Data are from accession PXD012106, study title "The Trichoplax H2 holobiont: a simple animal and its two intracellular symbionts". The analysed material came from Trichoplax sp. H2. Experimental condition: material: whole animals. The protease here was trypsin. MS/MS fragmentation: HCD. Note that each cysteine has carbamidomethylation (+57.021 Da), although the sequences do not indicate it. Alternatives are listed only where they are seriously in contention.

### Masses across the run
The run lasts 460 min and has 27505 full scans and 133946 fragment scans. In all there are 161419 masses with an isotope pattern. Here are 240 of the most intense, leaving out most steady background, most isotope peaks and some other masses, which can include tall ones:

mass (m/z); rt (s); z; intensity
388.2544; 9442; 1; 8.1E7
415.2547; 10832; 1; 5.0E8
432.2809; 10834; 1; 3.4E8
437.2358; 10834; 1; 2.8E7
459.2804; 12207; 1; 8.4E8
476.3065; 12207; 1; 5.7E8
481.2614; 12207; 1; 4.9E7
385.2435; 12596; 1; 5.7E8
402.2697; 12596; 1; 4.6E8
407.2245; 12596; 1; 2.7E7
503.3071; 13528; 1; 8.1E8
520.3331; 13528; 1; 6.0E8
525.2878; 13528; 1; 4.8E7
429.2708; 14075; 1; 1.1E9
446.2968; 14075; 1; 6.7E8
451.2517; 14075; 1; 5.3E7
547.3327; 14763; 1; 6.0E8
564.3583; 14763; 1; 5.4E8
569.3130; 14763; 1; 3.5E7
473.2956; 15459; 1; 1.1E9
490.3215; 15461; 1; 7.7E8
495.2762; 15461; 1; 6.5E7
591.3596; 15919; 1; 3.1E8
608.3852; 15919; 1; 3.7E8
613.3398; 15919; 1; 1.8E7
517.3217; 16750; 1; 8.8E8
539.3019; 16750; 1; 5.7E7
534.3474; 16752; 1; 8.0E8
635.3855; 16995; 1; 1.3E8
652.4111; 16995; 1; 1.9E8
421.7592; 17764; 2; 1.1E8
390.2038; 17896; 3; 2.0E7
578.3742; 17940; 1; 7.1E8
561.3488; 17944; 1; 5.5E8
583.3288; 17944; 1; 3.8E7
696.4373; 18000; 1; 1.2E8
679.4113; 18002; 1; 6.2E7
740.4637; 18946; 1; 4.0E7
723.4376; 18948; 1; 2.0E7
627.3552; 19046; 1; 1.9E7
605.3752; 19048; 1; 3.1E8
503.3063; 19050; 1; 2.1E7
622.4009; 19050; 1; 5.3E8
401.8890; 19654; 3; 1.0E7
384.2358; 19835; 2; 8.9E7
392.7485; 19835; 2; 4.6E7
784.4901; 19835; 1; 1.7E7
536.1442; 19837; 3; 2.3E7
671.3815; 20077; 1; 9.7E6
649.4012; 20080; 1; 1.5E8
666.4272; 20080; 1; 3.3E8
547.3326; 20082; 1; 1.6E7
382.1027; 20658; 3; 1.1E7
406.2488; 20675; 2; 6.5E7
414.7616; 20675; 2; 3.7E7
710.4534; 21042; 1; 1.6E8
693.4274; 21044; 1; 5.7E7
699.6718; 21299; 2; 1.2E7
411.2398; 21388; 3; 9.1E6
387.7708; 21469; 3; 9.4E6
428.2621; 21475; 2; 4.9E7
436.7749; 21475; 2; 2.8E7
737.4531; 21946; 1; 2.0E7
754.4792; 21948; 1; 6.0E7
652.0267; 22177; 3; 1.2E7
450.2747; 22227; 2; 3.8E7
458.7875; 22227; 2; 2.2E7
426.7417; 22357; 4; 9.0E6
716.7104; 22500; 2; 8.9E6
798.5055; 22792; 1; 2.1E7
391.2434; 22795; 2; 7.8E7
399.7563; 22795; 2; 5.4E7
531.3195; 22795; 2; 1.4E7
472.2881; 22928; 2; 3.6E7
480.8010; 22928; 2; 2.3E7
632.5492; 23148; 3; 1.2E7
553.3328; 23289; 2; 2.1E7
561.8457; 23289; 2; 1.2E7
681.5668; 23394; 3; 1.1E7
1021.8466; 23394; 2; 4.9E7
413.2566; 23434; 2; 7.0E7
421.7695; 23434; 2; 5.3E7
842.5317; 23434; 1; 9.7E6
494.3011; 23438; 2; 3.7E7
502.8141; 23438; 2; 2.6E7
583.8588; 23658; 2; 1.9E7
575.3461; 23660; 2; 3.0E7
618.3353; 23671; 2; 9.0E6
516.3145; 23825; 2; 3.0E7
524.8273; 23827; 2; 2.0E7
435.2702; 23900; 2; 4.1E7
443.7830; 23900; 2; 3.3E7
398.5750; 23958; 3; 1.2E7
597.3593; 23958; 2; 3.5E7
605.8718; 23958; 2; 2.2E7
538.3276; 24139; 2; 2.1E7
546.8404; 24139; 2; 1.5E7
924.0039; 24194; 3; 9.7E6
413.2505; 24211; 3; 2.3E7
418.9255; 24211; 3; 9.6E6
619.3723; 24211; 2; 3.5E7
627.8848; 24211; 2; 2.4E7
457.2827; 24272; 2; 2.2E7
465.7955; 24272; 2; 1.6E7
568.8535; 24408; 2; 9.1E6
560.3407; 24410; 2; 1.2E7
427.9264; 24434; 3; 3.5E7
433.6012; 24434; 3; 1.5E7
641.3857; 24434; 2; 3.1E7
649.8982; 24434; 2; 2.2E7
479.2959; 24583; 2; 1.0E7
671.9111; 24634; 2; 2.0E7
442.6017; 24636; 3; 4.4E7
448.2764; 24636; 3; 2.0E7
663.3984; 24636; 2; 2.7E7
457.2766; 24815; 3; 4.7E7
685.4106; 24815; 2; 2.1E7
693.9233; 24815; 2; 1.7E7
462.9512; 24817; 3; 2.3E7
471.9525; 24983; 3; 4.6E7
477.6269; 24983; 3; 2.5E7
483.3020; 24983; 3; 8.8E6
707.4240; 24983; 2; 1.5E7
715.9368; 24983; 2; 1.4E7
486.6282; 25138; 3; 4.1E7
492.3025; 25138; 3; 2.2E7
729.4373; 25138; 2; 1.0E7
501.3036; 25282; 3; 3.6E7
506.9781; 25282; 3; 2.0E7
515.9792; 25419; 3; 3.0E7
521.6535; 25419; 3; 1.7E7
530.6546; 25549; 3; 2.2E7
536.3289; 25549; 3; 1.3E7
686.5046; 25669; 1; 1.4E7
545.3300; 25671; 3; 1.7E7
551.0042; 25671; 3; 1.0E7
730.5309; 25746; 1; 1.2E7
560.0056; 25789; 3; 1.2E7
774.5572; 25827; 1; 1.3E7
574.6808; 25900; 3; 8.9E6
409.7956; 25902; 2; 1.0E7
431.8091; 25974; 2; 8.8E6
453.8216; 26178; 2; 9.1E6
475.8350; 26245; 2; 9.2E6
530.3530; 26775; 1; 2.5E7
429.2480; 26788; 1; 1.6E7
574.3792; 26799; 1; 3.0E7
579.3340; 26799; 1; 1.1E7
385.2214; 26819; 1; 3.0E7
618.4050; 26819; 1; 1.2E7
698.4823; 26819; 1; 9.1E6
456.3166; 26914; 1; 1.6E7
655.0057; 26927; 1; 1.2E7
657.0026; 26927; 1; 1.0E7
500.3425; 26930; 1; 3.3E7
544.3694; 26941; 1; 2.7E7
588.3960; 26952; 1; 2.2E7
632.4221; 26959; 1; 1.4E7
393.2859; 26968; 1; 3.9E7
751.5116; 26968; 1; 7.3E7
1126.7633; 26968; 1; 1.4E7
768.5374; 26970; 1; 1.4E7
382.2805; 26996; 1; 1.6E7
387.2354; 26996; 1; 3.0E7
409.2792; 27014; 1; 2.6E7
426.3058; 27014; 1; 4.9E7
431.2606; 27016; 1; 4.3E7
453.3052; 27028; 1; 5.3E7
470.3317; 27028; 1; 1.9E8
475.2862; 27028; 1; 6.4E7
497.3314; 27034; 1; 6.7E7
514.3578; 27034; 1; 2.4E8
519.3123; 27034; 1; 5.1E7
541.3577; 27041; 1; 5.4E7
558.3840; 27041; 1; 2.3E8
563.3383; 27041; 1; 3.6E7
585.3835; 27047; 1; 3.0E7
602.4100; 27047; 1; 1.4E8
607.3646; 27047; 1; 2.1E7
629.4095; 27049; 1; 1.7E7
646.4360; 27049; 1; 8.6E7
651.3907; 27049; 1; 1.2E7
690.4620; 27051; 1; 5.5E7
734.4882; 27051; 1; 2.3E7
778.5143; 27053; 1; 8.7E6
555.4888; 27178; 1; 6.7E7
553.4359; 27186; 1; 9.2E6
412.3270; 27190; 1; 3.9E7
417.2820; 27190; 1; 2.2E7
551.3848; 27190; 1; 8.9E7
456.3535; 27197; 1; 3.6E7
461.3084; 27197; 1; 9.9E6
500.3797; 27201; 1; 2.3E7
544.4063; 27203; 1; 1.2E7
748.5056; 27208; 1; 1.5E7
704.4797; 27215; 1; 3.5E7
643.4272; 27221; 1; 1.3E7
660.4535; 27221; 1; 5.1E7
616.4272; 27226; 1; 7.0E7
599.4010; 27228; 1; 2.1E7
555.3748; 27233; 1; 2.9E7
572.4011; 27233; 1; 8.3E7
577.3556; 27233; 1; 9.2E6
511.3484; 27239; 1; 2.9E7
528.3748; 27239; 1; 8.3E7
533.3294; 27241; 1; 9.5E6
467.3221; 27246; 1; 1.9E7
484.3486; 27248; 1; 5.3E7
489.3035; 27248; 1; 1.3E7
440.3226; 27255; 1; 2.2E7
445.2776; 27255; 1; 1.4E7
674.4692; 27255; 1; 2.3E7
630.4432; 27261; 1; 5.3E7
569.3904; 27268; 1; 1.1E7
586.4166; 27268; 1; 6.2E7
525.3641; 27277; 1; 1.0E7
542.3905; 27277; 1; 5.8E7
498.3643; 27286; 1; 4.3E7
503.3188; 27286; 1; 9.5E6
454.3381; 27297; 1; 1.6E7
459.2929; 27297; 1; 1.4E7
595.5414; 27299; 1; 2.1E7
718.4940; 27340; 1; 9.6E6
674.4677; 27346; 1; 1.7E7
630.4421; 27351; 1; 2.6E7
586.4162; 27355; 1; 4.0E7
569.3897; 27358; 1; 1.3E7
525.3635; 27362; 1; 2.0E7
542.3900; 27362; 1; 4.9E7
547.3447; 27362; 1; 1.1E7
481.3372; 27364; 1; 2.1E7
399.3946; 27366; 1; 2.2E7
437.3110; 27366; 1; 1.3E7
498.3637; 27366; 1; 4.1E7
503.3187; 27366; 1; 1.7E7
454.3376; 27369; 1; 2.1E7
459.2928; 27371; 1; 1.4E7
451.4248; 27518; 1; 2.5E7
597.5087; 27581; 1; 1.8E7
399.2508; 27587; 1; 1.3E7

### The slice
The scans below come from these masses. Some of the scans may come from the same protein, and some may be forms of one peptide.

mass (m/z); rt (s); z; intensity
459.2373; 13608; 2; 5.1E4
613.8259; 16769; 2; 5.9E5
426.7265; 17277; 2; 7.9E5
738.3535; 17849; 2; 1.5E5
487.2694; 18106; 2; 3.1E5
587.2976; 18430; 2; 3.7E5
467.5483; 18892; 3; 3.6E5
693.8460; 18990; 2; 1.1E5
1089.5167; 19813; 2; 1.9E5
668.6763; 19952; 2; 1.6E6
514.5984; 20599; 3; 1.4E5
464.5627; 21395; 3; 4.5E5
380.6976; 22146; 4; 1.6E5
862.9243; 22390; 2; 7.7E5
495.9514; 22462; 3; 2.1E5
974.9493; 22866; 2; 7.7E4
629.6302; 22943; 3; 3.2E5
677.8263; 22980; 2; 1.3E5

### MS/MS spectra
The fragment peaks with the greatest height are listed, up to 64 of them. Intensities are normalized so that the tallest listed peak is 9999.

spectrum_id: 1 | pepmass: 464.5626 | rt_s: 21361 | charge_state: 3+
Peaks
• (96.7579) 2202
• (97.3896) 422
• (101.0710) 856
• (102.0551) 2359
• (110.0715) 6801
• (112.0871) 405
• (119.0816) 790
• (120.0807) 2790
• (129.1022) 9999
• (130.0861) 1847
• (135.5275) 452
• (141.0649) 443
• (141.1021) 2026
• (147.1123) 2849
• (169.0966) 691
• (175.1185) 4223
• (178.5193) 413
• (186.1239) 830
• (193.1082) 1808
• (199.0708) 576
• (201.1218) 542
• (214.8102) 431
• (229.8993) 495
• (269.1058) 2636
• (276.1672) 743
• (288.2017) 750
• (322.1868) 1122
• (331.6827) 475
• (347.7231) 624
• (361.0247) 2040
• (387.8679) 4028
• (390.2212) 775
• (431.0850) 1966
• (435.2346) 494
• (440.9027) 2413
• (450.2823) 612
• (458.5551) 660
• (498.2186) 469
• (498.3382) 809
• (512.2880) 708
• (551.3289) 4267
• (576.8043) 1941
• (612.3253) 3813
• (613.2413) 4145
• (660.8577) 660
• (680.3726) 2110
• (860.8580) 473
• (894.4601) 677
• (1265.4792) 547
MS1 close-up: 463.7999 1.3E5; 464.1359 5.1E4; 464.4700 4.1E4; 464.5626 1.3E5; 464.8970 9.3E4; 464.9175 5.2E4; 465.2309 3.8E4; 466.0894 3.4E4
Call: HMTQDVETKFR
P(correct): 99%
Other candidates: none found
From: Tetraspanin (TRIADDRAFT_52140, B3RLV9, Trichoplax adhaerens)
Explained peaks:
175.1185 → y1
322.1868 → y2
450.2823 → y3
551.3289 → y4
276.1672 → y4++
680.3726 → y5
390.2212 → y6++
894.4601 → y7
269.1058 → b2
498.2186 → b4
613.2413 → b5
331.6827 → y5-H2O++
458.5551 → precursor-H2O+++
101.0710 → Imm-Q
102.0551 → Imm-E
110.0715 → Imm-H
112.0871 → Imm-R-NH3
120.0807 → Imm-F

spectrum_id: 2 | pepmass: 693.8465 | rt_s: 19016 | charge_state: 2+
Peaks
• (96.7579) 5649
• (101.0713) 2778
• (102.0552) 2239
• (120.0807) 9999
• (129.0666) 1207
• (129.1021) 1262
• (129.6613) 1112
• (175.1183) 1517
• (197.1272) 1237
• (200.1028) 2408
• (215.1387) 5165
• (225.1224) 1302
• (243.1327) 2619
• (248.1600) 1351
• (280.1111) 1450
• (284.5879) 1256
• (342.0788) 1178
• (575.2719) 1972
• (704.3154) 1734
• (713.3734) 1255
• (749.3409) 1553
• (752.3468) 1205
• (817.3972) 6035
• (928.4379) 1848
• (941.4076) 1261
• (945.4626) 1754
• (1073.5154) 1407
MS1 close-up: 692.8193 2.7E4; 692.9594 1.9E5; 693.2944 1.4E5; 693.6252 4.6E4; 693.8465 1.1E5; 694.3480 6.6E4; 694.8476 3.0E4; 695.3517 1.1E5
Call: ELAQQIEEEAAR
P(correct): 99%
Other candidates: none found
From: Probable ATP-dependent RNA helicase DDX23 (TRIADDRAFT_50105, B3RQJ1, Trichoplax adhaerens)
Explained peaks:
175.1183 → y1
575.2719 → y5
704.3154 → y6
817.3972 → y7
945.4626 → y8
1073.5154 → y9
243.1327 → b2
928.4379 → y8-NH3
225.1224 → b2-H2O
102.0552 → a1
215.1387 → a2
200.1028 → AQ internal
101.0713 → Imm-Q

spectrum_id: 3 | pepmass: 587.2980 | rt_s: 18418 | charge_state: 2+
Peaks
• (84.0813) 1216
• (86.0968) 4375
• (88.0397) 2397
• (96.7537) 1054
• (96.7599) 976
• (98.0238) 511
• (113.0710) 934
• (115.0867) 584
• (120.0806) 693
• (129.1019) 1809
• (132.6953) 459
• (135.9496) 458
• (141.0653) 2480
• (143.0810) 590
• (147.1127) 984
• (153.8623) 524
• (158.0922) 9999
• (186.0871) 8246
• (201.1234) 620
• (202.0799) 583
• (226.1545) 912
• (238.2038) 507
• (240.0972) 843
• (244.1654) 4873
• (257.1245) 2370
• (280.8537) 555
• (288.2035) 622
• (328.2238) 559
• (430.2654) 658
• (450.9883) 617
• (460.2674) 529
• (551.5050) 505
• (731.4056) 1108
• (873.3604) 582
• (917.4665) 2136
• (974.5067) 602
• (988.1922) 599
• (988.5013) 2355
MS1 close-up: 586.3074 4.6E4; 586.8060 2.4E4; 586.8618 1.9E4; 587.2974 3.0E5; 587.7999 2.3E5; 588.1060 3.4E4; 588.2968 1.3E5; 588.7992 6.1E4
Call: NAAGEGPFSVPK
P(correct): 99%
Other candidates: none found
From: Uncharacterized protein (TRIADDRAFT_55084, B3RQR2, Trichoplax adhaerens)
Explained peaks:
147.1127 → y1
244.1654 → y2
430.2654 → y4
731.4056 → y7
917.4665 → y9
988.5013 → y10
186.0871 → b2
257.1245 → b3
129.1019 → y1-H2O
226.1545 → y2-H2O
240.0972 → b3-NH3
158.0922 → a2
115.0867 → AA-CO internal
143.0810 → AA internal
84.0813 → Imm-K-NH3
120.0806 → Imm-F

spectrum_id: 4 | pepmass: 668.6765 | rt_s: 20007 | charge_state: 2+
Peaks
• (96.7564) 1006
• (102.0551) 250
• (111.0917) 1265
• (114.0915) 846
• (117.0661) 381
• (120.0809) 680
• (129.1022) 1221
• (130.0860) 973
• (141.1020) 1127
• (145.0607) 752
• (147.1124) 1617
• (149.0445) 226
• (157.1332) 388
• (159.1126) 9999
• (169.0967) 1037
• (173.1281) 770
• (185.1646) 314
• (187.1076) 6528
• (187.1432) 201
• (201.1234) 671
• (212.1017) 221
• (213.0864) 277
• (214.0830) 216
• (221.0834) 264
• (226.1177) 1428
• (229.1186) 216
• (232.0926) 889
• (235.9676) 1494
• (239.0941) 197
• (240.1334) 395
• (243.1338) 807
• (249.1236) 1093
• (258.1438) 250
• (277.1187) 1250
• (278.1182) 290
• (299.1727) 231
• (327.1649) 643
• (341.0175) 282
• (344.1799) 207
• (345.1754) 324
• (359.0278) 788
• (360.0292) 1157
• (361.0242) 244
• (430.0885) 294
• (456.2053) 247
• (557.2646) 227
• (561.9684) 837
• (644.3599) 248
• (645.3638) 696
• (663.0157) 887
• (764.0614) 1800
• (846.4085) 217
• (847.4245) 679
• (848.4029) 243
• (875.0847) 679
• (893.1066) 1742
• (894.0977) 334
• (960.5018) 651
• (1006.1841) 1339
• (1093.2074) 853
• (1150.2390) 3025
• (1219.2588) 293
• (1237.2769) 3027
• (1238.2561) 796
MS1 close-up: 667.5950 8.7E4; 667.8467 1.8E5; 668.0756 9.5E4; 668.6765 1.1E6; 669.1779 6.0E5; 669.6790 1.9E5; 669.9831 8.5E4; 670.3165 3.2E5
Call: unassigned

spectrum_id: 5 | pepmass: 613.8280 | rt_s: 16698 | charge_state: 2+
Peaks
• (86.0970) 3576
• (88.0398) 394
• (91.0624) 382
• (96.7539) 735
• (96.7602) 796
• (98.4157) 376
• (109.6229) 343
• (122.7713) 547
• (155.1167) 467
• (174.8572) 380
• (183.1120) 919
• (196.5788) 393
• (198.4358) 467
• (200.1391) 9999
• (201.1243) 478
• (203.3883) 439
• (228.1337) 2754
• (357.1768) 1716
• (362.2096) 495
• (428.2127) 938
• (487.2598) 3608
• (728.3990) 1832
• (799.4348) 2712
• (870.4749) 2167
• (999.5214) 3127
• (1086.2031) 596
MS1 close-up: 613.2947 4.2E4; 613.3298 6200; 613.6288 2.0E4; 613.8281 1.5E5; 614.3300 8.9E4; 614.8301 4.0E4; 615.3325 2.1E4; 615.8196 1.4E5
Call: NIEAAIQPNTR
P(correct): 99%
Other candidates: none found
From: cystathionine gamma-lyase (TRIADDRAFT_36312, B3S3W7, Trichoplax adhaerens)
Explained peaks:
487.2598 → y4
728.3990 → y6
799.4348 → y7
870.4749 → y8
999.5214 → y9
228.1337 → b2
357.1768 → b3
428.2127 → b4
200.1391 → a2
86.0970 → Imm-L/I

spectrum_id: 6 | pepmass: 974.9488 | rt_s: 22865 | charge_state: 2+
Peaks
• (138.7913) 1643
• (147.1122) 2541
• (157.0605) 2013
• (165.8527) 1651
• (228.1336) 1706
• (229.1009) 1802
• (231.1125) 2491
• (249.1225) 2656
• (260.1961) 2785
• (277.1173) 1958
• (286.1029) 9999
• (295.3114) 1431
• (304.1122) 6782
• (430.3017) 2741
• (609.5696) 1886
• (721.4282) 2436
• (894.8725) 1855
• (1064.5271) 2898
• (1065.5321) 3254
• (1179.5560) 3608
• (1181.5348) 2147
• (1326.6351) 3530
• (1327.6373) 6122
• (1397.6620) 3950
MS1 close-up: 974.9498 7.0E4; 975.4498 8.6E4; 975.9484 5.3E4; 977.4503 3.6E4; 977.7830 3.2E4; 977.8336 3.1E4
Call: SSEFTAFDDNNGSFGILK
P(correct): 99%
Other candidates: none found
From: Acyl-CoA dehydrogenase family member 11 (TRIADDRAFT_22230, B3RRY6, Trichoplax adhaerens)
Explained peaks:
147.1122 → y1
260.1961 → y2
430.3017 → y4
721.4282 → y7
1064.5271 → y10
1179.5560 → y11
1326.6351 → y12
1397.6620 → y13
304.1122 → b3
157.0605 → b2-H2O
286.1029 → b3-H2O
231.1125 → FT-H2O internal
249.1225 → FT internal
277.1173 → EF internal
1065.5321 → y10 isotope

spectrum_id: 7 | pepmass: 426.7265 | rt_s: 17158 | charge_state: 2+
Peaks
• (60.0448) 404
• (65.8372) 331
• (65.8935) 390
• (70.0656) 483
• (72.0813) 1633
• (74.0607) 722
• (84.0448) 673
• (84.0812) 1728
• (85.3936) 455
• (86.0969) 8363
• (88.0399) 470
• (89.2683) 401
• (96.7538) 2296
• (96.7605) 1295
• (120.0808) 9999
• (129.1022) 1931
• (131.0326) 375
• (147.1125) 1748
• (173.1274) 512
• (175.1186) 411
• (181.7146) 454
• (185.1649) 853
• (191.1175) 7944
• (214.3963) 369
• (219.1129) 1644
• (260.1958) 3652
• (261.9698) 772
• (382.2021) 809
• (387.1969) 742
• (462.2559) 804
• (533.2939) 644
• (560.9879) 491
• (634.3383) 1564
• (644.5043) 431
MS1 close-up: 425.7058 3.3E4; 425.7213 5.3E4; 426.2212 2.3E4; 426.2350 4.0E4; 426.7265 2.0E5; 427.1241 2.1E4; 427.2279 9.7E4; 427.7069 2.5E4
Call: AFTASDLK
P(correct): 99%
Other candidates: none found
From: Uncharacterized protein (TRIADDRAFT_62006, B3SCK6, Trichoplax adhaerens)
Explained peaks:
147.1125 → y1
260.1958 → y2
462.2559 → y4
533.2939 → y5
634.3383 → y6
219.1129 → b2
129.1022 → y1-H2O
382.2021 → y7-H2O++
191.1175 → a2
60.0448 → Imm-S
74.0607 → Imm-T
84.0812 → Imm-K-NH3
86.0969 → Imm-L/I
88.0399 → Imm-D
120.0808 → Imm-F

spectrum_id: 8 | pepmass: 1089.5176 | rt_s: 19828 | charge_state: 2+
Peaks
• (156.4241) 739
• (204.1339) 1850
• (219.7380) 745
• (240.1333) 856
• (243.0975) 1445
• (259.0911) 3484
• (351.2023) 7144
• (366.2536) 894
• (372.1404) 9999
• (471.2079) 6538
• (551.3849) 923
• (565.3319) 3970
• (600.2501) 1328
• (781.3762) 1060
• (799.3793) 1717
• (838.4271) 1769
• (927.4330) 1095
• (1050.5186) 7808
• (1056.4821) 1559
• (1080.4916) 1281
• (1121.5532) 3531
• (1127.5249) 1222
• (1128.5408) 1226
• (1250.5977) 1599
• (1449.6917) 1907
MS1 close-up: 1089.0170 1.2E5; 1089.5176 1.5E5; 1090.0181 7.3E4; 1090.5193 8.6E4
Call: none found

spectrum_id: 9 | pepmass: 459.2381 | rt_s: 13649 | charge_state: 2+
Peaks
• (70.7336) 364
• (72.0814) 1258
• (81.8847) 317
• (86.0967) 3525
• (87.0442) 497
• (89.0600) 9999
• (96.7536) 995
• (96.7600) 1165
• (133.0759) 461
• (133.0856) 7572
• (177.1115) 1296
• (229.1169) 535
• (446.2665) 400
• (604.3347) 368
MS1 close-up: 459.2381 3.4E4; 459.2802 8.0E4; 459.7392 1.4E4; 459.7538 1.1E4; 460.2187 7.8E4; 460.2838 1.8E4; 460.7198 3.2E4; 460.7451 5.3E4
Call: LDDQALSR
P(correct): 90%
Other candidates: none found
From: Letm1 RBD domain-containing protein (TRIADDRAFT_63756, B3RS84, Trichoplax adhaerens)
Explained peaks:
446.2665 → y4
229.1169 → b2
86.0967 → Imm-L/I

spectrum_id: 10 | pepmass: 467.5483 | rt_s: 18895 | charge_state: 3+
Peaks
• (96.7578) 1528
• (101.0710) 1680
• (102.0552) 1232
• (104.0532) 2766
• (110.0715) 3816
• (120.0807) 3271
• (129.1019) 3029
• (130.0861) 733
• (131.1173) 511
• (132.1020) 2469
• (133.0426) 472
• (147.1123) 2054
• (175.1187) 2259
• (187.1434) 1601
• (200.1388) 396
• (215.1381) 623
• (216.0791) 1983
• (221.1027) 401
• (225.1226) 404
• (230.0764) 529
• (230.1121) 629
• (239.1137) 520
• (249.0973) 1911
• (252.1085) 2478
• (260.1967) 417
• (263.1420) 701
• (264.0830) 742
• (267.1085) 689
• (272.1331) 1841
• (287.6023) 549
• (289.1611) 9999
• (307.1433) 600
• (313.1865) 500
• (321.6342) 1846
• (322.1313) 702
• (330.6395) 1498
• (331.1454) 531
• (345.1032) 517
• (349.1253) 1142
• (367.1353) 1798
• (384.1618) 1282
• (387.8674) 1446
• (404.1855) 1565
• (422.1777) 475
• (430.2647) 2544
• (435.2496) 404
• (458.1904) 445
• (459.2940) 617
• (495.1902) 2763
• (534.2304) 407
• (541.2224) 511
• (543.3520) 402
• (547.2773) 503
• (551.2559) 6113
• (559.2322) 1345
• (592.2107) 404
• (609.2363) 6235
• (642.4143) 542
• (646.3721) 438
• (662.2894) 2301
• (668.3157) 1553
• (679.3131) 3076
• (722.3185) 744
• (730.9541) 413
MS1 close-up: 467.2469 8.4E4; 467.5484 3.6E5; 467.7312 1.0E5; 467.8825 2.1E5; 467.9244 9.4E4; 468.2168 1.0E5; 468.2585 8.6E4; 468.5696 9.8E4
Call: HNDQNLQFDNR
P(correct): 99%
Other candidates: none found
From: Uncharacterized protein (TRIADDRAFT_62006, B3SCK6, Trichoplax adhaerens)
Explained peaks:
175.1187 → y1
289.1611 → y2
404.1855 → y3
551.2559 → y4
679.3131 → y5
252.1085 → b2
367.1353 → b3
495.1902 → b4
609.2363 → b5
722.3185 → b6
272.1331 → y2-NH3
534.2304 → y4-NH3
662.2894 → y5-NH3
349.1253 → b3-H2O
592.2107 → b5-NH3
230.0764 → ND internal
101.0710 → Imm-Q
110.0715 → Imm-H
120.0807 → Imm-F

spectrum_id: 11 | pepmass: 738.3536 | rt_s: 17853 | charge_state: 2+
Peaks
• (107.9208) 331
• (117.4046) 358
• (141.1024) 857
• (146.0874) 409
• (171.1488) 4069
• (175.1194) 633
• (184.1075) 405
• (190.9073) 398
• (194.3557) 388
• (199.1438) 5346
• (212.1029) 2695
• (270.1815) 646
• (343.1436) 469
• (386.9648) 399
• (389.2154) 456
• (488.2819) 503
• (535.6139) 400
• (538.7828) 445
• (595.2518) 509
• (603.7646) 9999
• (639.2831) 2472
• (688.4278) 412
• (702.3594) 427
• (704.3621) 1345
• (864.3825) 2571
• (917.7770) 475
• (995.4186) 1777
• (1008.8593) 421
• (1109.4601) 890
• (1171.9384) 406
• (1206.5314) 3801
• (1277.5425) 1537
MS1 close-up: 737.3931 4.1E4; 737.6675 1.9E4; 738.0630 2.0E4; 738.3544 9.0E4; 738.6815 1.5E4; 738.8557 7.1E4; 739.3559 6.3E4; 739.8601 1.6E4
Call: VVAPNMCSEVVDR
P(correct): 99%
Other candidates: none found
From: Acyl-CoA dehydrogenase family member 11 (TRIADDRAFT_22230, B3RRY6, Trichoplax adhaerens)
Explained peaks:
175.1194 → y1
389.2154 → y3
488.2819 → y4
704.3621 → y6
864.3825 → y7
995.4186 → y8
1109.4601 → y9
1206.5314 → y10
603.7646 → y10++
1277.5425 → y11
639.2831 → y11++
199.1438 → b2
270.1815 → b3
595.2518 → y10-NH3++
171.1488 → a2
184.1075 → PN-CO internal
212.1029 → PN internal
343.1436 → PNM internal

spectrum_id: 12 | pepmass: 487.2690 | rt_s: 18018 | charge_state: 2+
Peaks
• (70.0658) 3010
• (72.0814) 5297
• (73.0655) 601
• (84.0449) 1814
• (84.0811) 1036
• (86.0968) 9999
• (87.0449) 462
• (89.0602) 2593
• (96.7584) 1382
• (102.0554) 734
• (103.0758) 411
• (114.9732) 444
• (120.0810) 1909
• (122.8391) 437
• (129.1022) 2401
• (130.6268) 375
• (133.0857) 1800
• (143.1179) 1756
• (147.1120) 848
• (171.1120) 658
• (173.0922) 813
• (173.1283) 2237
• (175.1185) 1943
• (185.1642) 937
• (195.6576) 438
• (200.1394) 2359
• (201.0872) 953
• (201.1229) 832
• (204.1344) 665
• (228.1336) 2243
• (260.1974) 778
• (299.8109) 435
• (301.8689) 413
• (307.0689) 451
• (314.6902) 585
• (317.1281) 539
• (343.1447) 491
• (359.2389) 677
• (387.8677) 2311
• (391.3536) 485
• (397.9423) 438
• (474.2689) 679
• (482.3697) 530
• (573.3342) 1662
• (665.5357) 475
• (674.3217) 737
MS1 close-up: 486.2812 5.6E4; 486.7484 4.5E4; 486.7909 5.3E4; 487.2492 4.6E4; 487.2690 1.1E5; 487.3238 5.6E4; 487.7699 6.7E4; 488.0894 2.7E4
Call: AETVVDLAR
P(correct): 98%
Other candidates: none found
From: adenosine deaminase (TRIADDRAFT_61081, B3S9Z6, Trichoplax adhaerens)
Explained peaks:
175.1185 → y1
359.2389 → y3
474.2689 → y4
573.3342 → y5
201.0872 → b2
173.0922 → a2
72.0814 → Imm-V
84.0449 → Imm-E-H2O
86.0968 → Imm-L/I
102.0554 → Imm-E

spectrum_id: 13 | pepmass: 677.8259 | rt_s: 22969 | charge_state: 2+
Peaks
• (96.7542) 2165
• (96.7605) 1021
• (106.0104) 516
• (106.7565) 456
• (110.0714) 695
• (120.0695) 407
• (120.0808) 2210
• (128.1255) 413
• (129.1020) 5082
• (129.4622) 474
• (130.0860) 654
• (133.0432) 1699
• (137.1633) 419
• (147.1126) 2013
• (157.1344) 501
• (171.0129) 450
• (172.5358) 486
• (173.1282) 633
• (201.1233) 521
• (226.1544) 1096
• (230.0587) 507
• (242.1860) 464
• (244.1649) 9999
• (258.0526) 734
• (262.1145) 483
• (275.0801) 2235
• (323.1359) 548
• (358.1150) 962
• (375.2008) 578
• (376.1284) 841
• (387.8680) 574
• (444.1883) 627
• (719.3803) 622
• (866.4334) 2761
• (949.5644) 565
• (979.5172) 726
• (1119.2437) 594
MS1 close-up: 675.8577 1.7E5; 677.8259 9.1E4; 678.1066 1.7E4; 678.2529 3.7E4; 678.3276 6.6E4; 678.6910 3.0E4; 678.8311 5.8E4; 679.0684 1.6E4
Call: CNTIFNVFDPK
P(correct): 99%
Other candidates: none found
From: Uncharacterized protein (TRIADDRAFT_62006, B3SCK6, Trichoplax adhaerens)
Explained peaks:
147.1126 → y1
244.1649 → y2
719.3803 → y6
866.4334 → y7
979.5172 → y8
275.0801 → b2
376.1284 → b3
129.1020 → y1-H2O
130.0860 → y1-NH3
226.1544 → y2-H2O
258.0526 → b2-NH3
358.1150 → b3-H2O
133.0432 → a1
375.2008 → IFN internal
120.0808 → Imm-F

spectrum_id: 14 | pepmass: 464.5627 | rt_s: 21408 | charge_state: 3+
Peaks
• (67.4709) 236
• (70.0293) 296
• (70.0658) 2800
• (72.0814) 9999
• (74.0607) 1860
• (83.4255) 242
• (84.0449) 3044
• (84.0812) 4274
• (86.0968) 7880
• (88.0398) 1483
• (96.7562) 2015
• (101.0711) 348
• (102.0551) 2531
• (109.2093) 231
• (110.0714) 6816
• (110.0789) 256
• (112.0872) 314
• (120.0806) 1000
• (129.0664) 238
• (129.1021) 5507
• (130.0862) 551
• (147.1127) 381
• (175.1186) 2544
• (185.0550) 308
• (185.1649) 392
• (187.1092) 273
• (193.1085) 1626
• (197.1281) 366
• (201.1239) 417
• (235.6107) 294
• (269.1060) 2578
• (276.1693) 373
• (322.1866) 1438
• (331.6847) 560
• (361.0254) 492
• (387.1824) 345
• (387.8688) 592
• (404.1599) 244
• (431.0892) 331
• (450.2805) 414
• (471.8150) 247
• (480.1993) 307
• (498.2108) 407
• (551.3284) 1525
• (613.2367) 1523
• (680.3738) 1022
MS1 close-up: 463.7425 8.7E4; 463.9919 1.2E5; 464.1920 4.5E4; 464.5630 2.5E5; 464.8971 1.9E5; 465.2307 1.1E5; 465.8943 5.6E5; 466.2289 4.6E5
The same precursor as scan 1. Shared peaks include that scan's b4, b5, y1, y2, y3, y4, y4++ and y5.
Call: HMTQDVETKFR
P(correct): 99%
Other candidates: none found
From: Tetraspanin (TRIADDRAFT_52140, B3RLV9, Trichoplax adhaerens)
Explained peaks:
175.1186 → y1
322.1866 → y2
450.2805 → y3
551.3284 → y4
276.1693 → y4++
680.3738 → y5
269.1060 → b2
498.2108 → b4
613.2367 → b5
331.6847 → y5-H2O++
480.1993 → b4-H2O
72.0814 → Imm-V
74.0607 → Imm-T
84.0449 → Imm-E-H2O
84.0812 → Imm-K-NH3
88.0398 → Imm-D
101.0711 → Imm-Q
102.0551 → Imm-E
110.0714 → Imm-H
112.0872 → Imm-R-NH3
120.0806 → Imm-F

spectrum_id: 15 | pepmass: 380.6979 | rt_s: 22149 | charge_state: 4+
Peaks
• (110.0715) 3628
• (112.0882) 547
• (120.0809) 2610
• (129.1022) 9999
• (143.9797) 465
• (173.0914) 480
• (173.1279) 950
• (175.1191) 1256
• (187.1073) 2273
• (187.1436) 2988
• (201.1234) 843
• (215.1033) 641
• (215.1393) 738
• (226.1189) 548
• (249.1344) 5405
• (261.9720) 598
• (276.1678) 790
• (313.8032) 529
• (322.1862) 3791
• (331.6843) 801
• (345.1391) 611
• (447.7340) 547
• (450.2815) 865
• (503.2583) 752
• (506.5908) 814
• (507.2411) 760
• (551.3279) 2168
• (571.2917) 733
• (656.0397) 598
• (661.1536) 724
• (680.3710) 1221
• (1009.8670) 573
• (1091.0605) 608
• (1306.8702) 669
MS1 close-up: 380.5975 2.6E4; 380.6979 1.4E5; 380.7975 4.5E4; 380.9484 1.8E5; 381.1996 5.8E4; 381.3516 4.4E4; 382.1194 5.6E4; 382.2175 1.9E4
Against scan 14, this peptide measures about 128.10 Da heavier. The peaks in common include scan 14's y1, y2, y3, y4, y4++ and y5.
Call: KHMTQDVETKFR
P(correct): 99%
Other candidates: none found
From: Tetraspanin (TRIADDRAFT_52140, B3RLV9, Trichoplax adhaerens)
Explained peaks:
175.1191 → y1
322.1862 → y2
450.2815 → y3
551.3279 → y4
276.1678 → y4++
680.3710 → y5
447.7340 → y7++
331.6843 → y5-H2O++
249.1344 → b2-NH3
187.1073 → DV-CO internal
215.1033 → DV internal
345.1391 → TQD internal
110.0715 → Imm-H
112.0882 → Imm-R-NH3
120.0809 → Imm-F

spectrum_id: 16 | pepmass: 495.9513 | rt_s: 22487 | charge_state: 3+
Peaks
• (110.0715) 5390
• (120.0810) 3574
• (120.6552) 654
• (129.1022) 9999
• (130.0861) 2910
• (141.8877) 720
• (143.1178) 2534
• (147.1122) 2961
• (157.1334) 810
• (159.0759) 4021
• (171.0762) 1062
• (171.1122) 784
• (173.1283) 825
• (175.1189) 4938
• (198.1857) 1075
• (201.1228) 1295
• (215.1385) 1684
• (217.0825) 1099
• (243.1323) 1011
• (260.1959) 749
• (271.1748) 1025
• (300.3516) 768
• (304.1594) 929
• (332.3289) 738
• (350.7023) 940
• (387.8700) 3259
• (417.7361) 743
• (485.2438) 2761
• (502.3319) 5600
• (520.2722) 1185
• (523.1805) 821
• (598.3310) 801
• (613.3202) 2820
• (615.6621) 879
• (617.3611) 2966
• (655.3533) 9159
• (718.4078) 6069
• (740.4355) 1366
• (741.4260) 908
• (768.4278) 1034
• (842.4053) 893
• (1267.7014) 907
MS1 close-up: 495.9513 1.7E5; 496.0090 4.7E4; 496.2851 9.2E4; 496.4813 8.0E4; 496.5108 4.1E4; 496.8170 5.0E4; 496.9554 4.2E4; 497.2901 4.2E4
Call: QRAELGITDTLIR
P(correct): 99%
Other candidates: none found
From: cystathionine gamma-lyase (TRIADDRAFT_36312, B3S3W7, Trichoplax adhaerens)
Explained peaks:
175.1189 → y1
502.3319 → y4
617.3611 → y5
718.4078 → y6
485.2438 → b4
598.3310 → b5
655.3533 → b6
768.4278 → b7
271.1748 → y2-NH3
350.7023 → y6-H2O++
740.4355 → a7

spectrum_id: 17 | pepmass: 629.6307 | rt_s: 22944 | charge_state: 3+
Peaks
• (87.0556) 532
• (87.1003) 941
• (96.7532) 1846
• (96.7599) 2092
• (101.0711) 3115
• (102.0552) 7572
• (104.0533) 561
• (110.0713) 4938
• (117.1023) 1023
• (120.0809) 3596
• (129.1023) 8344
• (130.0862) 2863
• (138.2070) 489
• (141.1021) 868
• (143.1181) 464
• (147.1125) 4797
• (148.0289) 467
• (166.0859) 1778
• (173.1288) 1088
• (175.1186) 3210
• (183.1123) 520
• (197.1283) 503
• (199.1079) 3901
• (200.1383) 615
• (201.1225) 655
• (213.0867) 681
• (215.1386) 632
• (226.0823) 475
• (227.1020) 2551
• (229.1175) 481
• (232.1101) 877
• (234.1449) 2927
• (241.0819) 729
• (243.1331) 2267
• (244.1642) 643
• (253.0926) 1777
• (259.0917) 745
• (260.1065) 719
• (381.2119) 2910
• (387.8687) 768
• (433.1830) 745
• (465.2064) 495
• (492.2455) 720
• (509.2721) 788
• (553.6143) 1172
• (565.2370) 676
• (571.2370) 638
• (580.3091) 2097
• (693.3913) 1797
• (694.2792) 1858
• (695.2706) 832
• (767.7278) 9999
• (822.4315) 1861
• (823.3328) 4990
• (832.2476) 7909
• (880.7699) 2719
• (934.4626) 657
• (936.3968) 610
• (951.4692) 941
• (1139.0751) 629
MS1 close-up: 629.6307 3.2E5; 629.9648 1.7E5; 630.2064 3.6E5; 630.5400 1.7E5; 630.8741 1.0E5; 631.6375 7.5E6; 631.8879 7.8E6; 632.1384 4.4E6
Call: HDPTNEEIEEIAQSFK
P(correct): 99%
Other candidates: none found
From: Letm1 RBD domain-containing protein (TRIADDRAFT_63756, B3RS84, Trichoplax adhaerens)
Explained peaks:
147.1125 → y1
381.2119 → y3
509.2721 → y4
580.3091 → y5
693.3913 → y6
822.4315 → y7
951.4692 → y8
253.0926 → b2
565.2370 → b5
694.2792 → b6
823.3328 → b7
936.3968 → b8
129.1023 → y1-H2O
130.0862 → y1-NH3
492.2455 → y4-NH3
934.4626 → y8-NH3
433.1830 → b4-H2O
571.2370 → PTNEE internal
87.0556 → Imm-N
101.0711 → Imm-Q
102.0552 → Imm-E
110.0713 → Imm-H
120.0809 → Imm-F

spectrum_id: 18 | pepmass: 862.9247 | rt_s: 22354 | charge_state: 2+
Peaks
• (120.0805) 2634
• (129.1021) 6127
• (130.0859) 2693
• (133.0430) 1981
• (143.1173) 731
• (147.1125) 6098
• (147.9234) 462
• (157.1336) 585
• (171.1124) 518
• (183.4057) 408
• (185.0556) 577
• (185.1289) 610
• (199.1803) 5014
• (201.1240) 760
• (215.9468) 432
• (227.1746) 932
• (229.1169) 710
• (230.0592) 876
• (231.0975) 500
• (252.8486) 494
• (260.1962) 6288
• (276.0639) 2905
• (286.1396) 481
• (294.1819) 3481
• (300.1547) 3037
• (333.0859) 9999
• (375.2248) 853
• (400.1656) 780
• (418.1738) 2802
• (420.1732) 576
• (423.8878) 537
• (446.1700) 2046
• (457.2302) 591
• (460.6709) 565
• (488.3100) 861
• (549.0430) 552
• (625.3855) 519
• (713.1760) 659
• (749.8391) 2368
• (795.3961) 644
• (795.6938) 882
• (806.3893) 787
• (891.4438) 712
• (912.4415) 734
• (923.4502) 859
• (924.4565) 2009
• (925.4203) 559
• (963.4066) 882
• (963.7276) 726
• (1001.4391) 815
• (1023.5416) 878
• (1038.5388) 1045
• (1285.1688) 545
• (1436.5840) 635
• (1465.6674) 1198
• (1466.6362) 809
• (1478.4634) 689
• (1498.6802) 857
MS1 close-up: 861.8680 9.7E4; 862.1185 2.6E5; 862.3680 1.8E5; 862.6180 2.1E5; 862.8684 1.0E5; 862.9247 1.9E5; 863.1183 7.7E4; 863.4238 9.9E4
Call: ILSCNNNQNFYPIK
P(correct): 40%
Other candidates: none found
From: Uncharacterized protein (TRIADDRAFT_56380, B3RXZ1, Trichoplax adhaerens), if the peptide is right
Explained peaks:
147.1125 → y1
260.1962 → y2
1023.5416 → y8
1498.6802 → y12
749.8391 → y12++
806.3893 → y13++
227.1746 → b2
1465.6674 → b12
129.1021 → y1-H2O
130.0859 → y1-NH3
199.1803 → a2
120.0805 → Imm-F
133.0430 → Imm-C(cam)

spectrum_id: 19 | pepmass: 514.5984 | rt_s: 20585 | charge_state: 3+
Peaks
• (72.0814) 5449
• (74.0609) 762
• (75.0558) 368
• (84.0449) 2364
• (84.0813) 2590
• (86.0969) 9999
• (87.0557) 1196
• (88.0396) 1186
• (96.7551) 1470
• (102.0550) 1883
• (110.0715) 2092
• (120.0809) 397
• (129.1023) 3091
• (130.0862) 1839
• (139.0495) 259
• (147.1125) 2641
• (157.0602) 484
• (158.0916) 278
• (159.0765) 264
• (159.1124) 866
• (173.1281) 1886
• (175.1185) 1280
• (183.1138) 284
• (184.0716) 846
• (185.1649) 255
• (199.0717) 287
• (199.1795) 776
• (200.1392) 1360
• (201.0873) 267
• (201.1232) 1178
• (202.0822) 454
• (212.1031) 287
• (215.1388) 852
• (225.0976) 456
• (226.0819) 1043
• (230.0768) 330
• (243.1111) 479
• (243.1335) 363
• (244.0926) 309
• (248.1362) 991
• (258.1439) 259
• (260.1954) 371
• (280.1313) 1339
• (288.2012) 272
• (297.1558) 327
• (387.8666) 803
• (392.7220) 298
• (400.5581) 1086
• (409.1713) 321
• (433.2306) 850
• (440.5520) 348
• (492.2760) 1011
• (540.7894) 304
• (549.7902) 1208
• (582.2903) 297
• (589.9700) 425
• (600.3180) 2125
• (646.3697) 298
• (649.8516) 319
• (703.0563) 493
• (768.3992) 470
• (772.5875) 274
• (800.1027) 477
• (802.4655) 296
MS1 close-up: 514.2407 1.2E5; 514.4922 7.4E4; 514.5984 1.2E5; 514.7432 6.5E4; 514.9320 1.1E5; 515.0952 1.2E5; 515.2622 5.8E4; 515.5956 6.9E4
Call: ENVTDLSHKELEK
P(correct): 99%
Other candidates: none found
From: Letm1 RBD domain-containing protein (TRIADDRAFT_63756, B3RS84, Trichoplax adhaerens)
Explained peaks:
147.1125 → y1
74.0609 → y1++
646.3697 → y5
492.2760 → y8++
549.7902 → y9++
600.3180 → y10++
649.8516 → y11++
244.0926 → b2
129.1023 → y1-H2O
130.0862 → y1-NH3
258.1439 → y2-H2O
540.7894 → y9-H2O++
226.0819 → b2-H2O
102.0550 → a1
173.1281 → VT-CO internal
183.1138 → VT-H2O internal
201.1232 → VT internal
215.1388 → EL-CO internal
225.0976 → SH internal
243.1335 → EL internal
72.0814 → Imm-V
84.0449 → Imm-E-H2O
84.0813 → Imm-K-NH3
86.0969 → Imm-L/I
87.0557 → Imm-N
88.0396 → Imm-D
110.0715 → Imm-H

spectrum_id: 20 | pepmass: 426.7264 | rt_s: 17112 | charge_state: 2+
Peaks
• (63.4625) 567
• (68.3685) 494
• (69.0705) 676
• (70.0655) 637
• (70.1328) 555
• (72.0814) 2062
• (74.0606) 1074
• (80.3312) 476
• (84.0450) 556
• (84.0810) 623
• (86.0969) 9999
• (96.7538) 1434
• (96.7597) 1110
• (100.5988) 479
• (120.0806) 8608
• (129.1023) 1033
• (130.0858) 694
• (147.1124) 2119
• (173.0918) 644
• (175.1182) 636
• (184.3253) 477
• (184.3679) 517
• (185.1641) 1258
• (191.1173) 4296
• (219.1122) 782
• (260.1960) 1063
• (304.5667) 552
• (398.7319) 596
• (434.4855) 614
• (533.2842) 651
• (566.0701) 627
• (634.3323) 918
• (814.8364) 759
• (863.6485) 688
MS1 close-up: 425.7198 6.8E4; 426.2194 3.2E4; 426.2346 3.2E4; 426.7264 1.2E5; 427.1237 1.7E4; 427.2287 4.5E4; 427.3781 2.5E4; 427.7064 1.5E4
The same precursor as scan 7. Shared peaks include scan 7's b2, y1, y2 and y6.
Call: AFTASDLK
P(correct): 95%
Other candidates: none found
From: Uncharacterized protein (TRIADDRAFT_62006, B3SCK6, Trichoplax adhaerens)
Explained peaks:
147.1124 → y1
260.1960 → y2
634.3323 → y6
219.1122 → b2
129.1023 → y1-H2O
130.0858 → y1-NH3
191.1173 → a2
173.0918 → TA internal
74.0606 → Imm-T
84.0810 → Imm-K-NH3
86.0969 → Imm-L/I
120.0806 → Imm-F

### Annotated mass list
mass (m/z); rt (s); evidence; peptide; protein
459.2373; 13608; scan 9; LDDQALSR; Letm1 RBD domain-containing protein (B3RS84)
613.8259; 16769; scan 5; NIEAAIQPNTR; cystathionine gamma-lyase (B3S3W7)
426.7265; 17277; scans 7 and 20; AFTASDLK; Uncharacterized protein (B3SCK6)
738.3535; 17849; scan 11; VVAPNMCSEVVDR; Acyl-CoA dehydrogenase family member 11 (B3RRY6)
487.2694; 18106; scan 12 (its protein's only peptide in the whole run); AETVVDLAR; adenosine deaminase (B3S9Z6) (rests on one peptide)
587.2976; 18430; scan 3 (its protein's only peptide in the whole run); NAAGEGPFSVPK; Uncharacterized protein (B3RQR2) (rests on one peptide)
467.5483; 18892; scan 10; HNDQNLQFDNR; Uncharacterized protein (B3SCK6)
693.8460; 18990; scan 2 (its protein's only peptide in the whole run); ELAQQIEEEAAR; Probable ATP-dependent RNA helicase DDX23 (B3RQJ1) (rests on one peptide)
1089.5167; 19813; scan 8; unassigned; -
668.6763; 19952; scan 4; unassigned; -
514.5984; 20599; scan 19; ENVTDLSHKELEK; Letm1 RBD domain-containing protein (B3RS84)
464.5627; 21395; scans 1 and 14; HMTQDVETKFR; Tetraspanin (B3RLV9)
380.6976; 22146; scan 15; KHMTQDVETKFR; Tetraspanin (B3RLV9)
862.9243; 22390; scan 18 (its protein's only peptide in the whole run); ILSCNNNQNFYPIK (only a guess); Uncharacterized protein (B3RXZ1), if the peptide is right (rests on one peptide)
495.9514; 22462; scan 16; QRAELGITDTLIR; cystathionine gamma-lyase (B3S3W7)
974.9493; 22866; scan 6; SSEFTAFDDNNGSFGILK; Acyl-CoA dehydrogenase family member 11 (B3RRY6)
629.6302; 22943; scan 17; HDPTNEEIEEIAQSFK; Letm1 RBD domain-containing protein (B3RS84)
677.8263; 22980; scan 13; CNTIFNVFDPK; Uncharacterized protein (B3SCK6)

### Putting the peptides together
- Scans 1, 14 and 15: 2 peptides of Tetraspanin (TRIADDRAFT_52140, B3RLV9, Trichoplax adhaerens). These scans cover residues 101-112 of its 255 residues.
- Scans 5 and 16: 2 peptides of cystathionine gamma-lyase (TRIADDRAFT_36312, B3S3W7, Trichoplax adhaerens). These scans cover residues 131-141 and 352-364 of its 390 residues.
- Scans 6 and 11: 2 peptides of Acyl-CoA dehydrogenase family member 11 (TRIADDRAFT_22230, B3RRY6, Trichoplax adhaerens). These scans cover residues 358-375 and 709-721 of its 774 residues.
- Scans 7, 10, 13 and 20: 3 peptides of Uncharacterized protein (TRIADDRAFT_62006, B3SCK6, Trichoplax adhaerens). These scans cover residues 102-112, 231-241 and 1094-1101 of its 1318 residues.
- Scans 9, 17 and 19: 3 peptides of Letm1 RBD domain-containing protein (TRIADDRAFT_63756, B3RS84, Trichoplax adhaerens). These scans cover residues 248-263 and 308-328 of its 382 residues.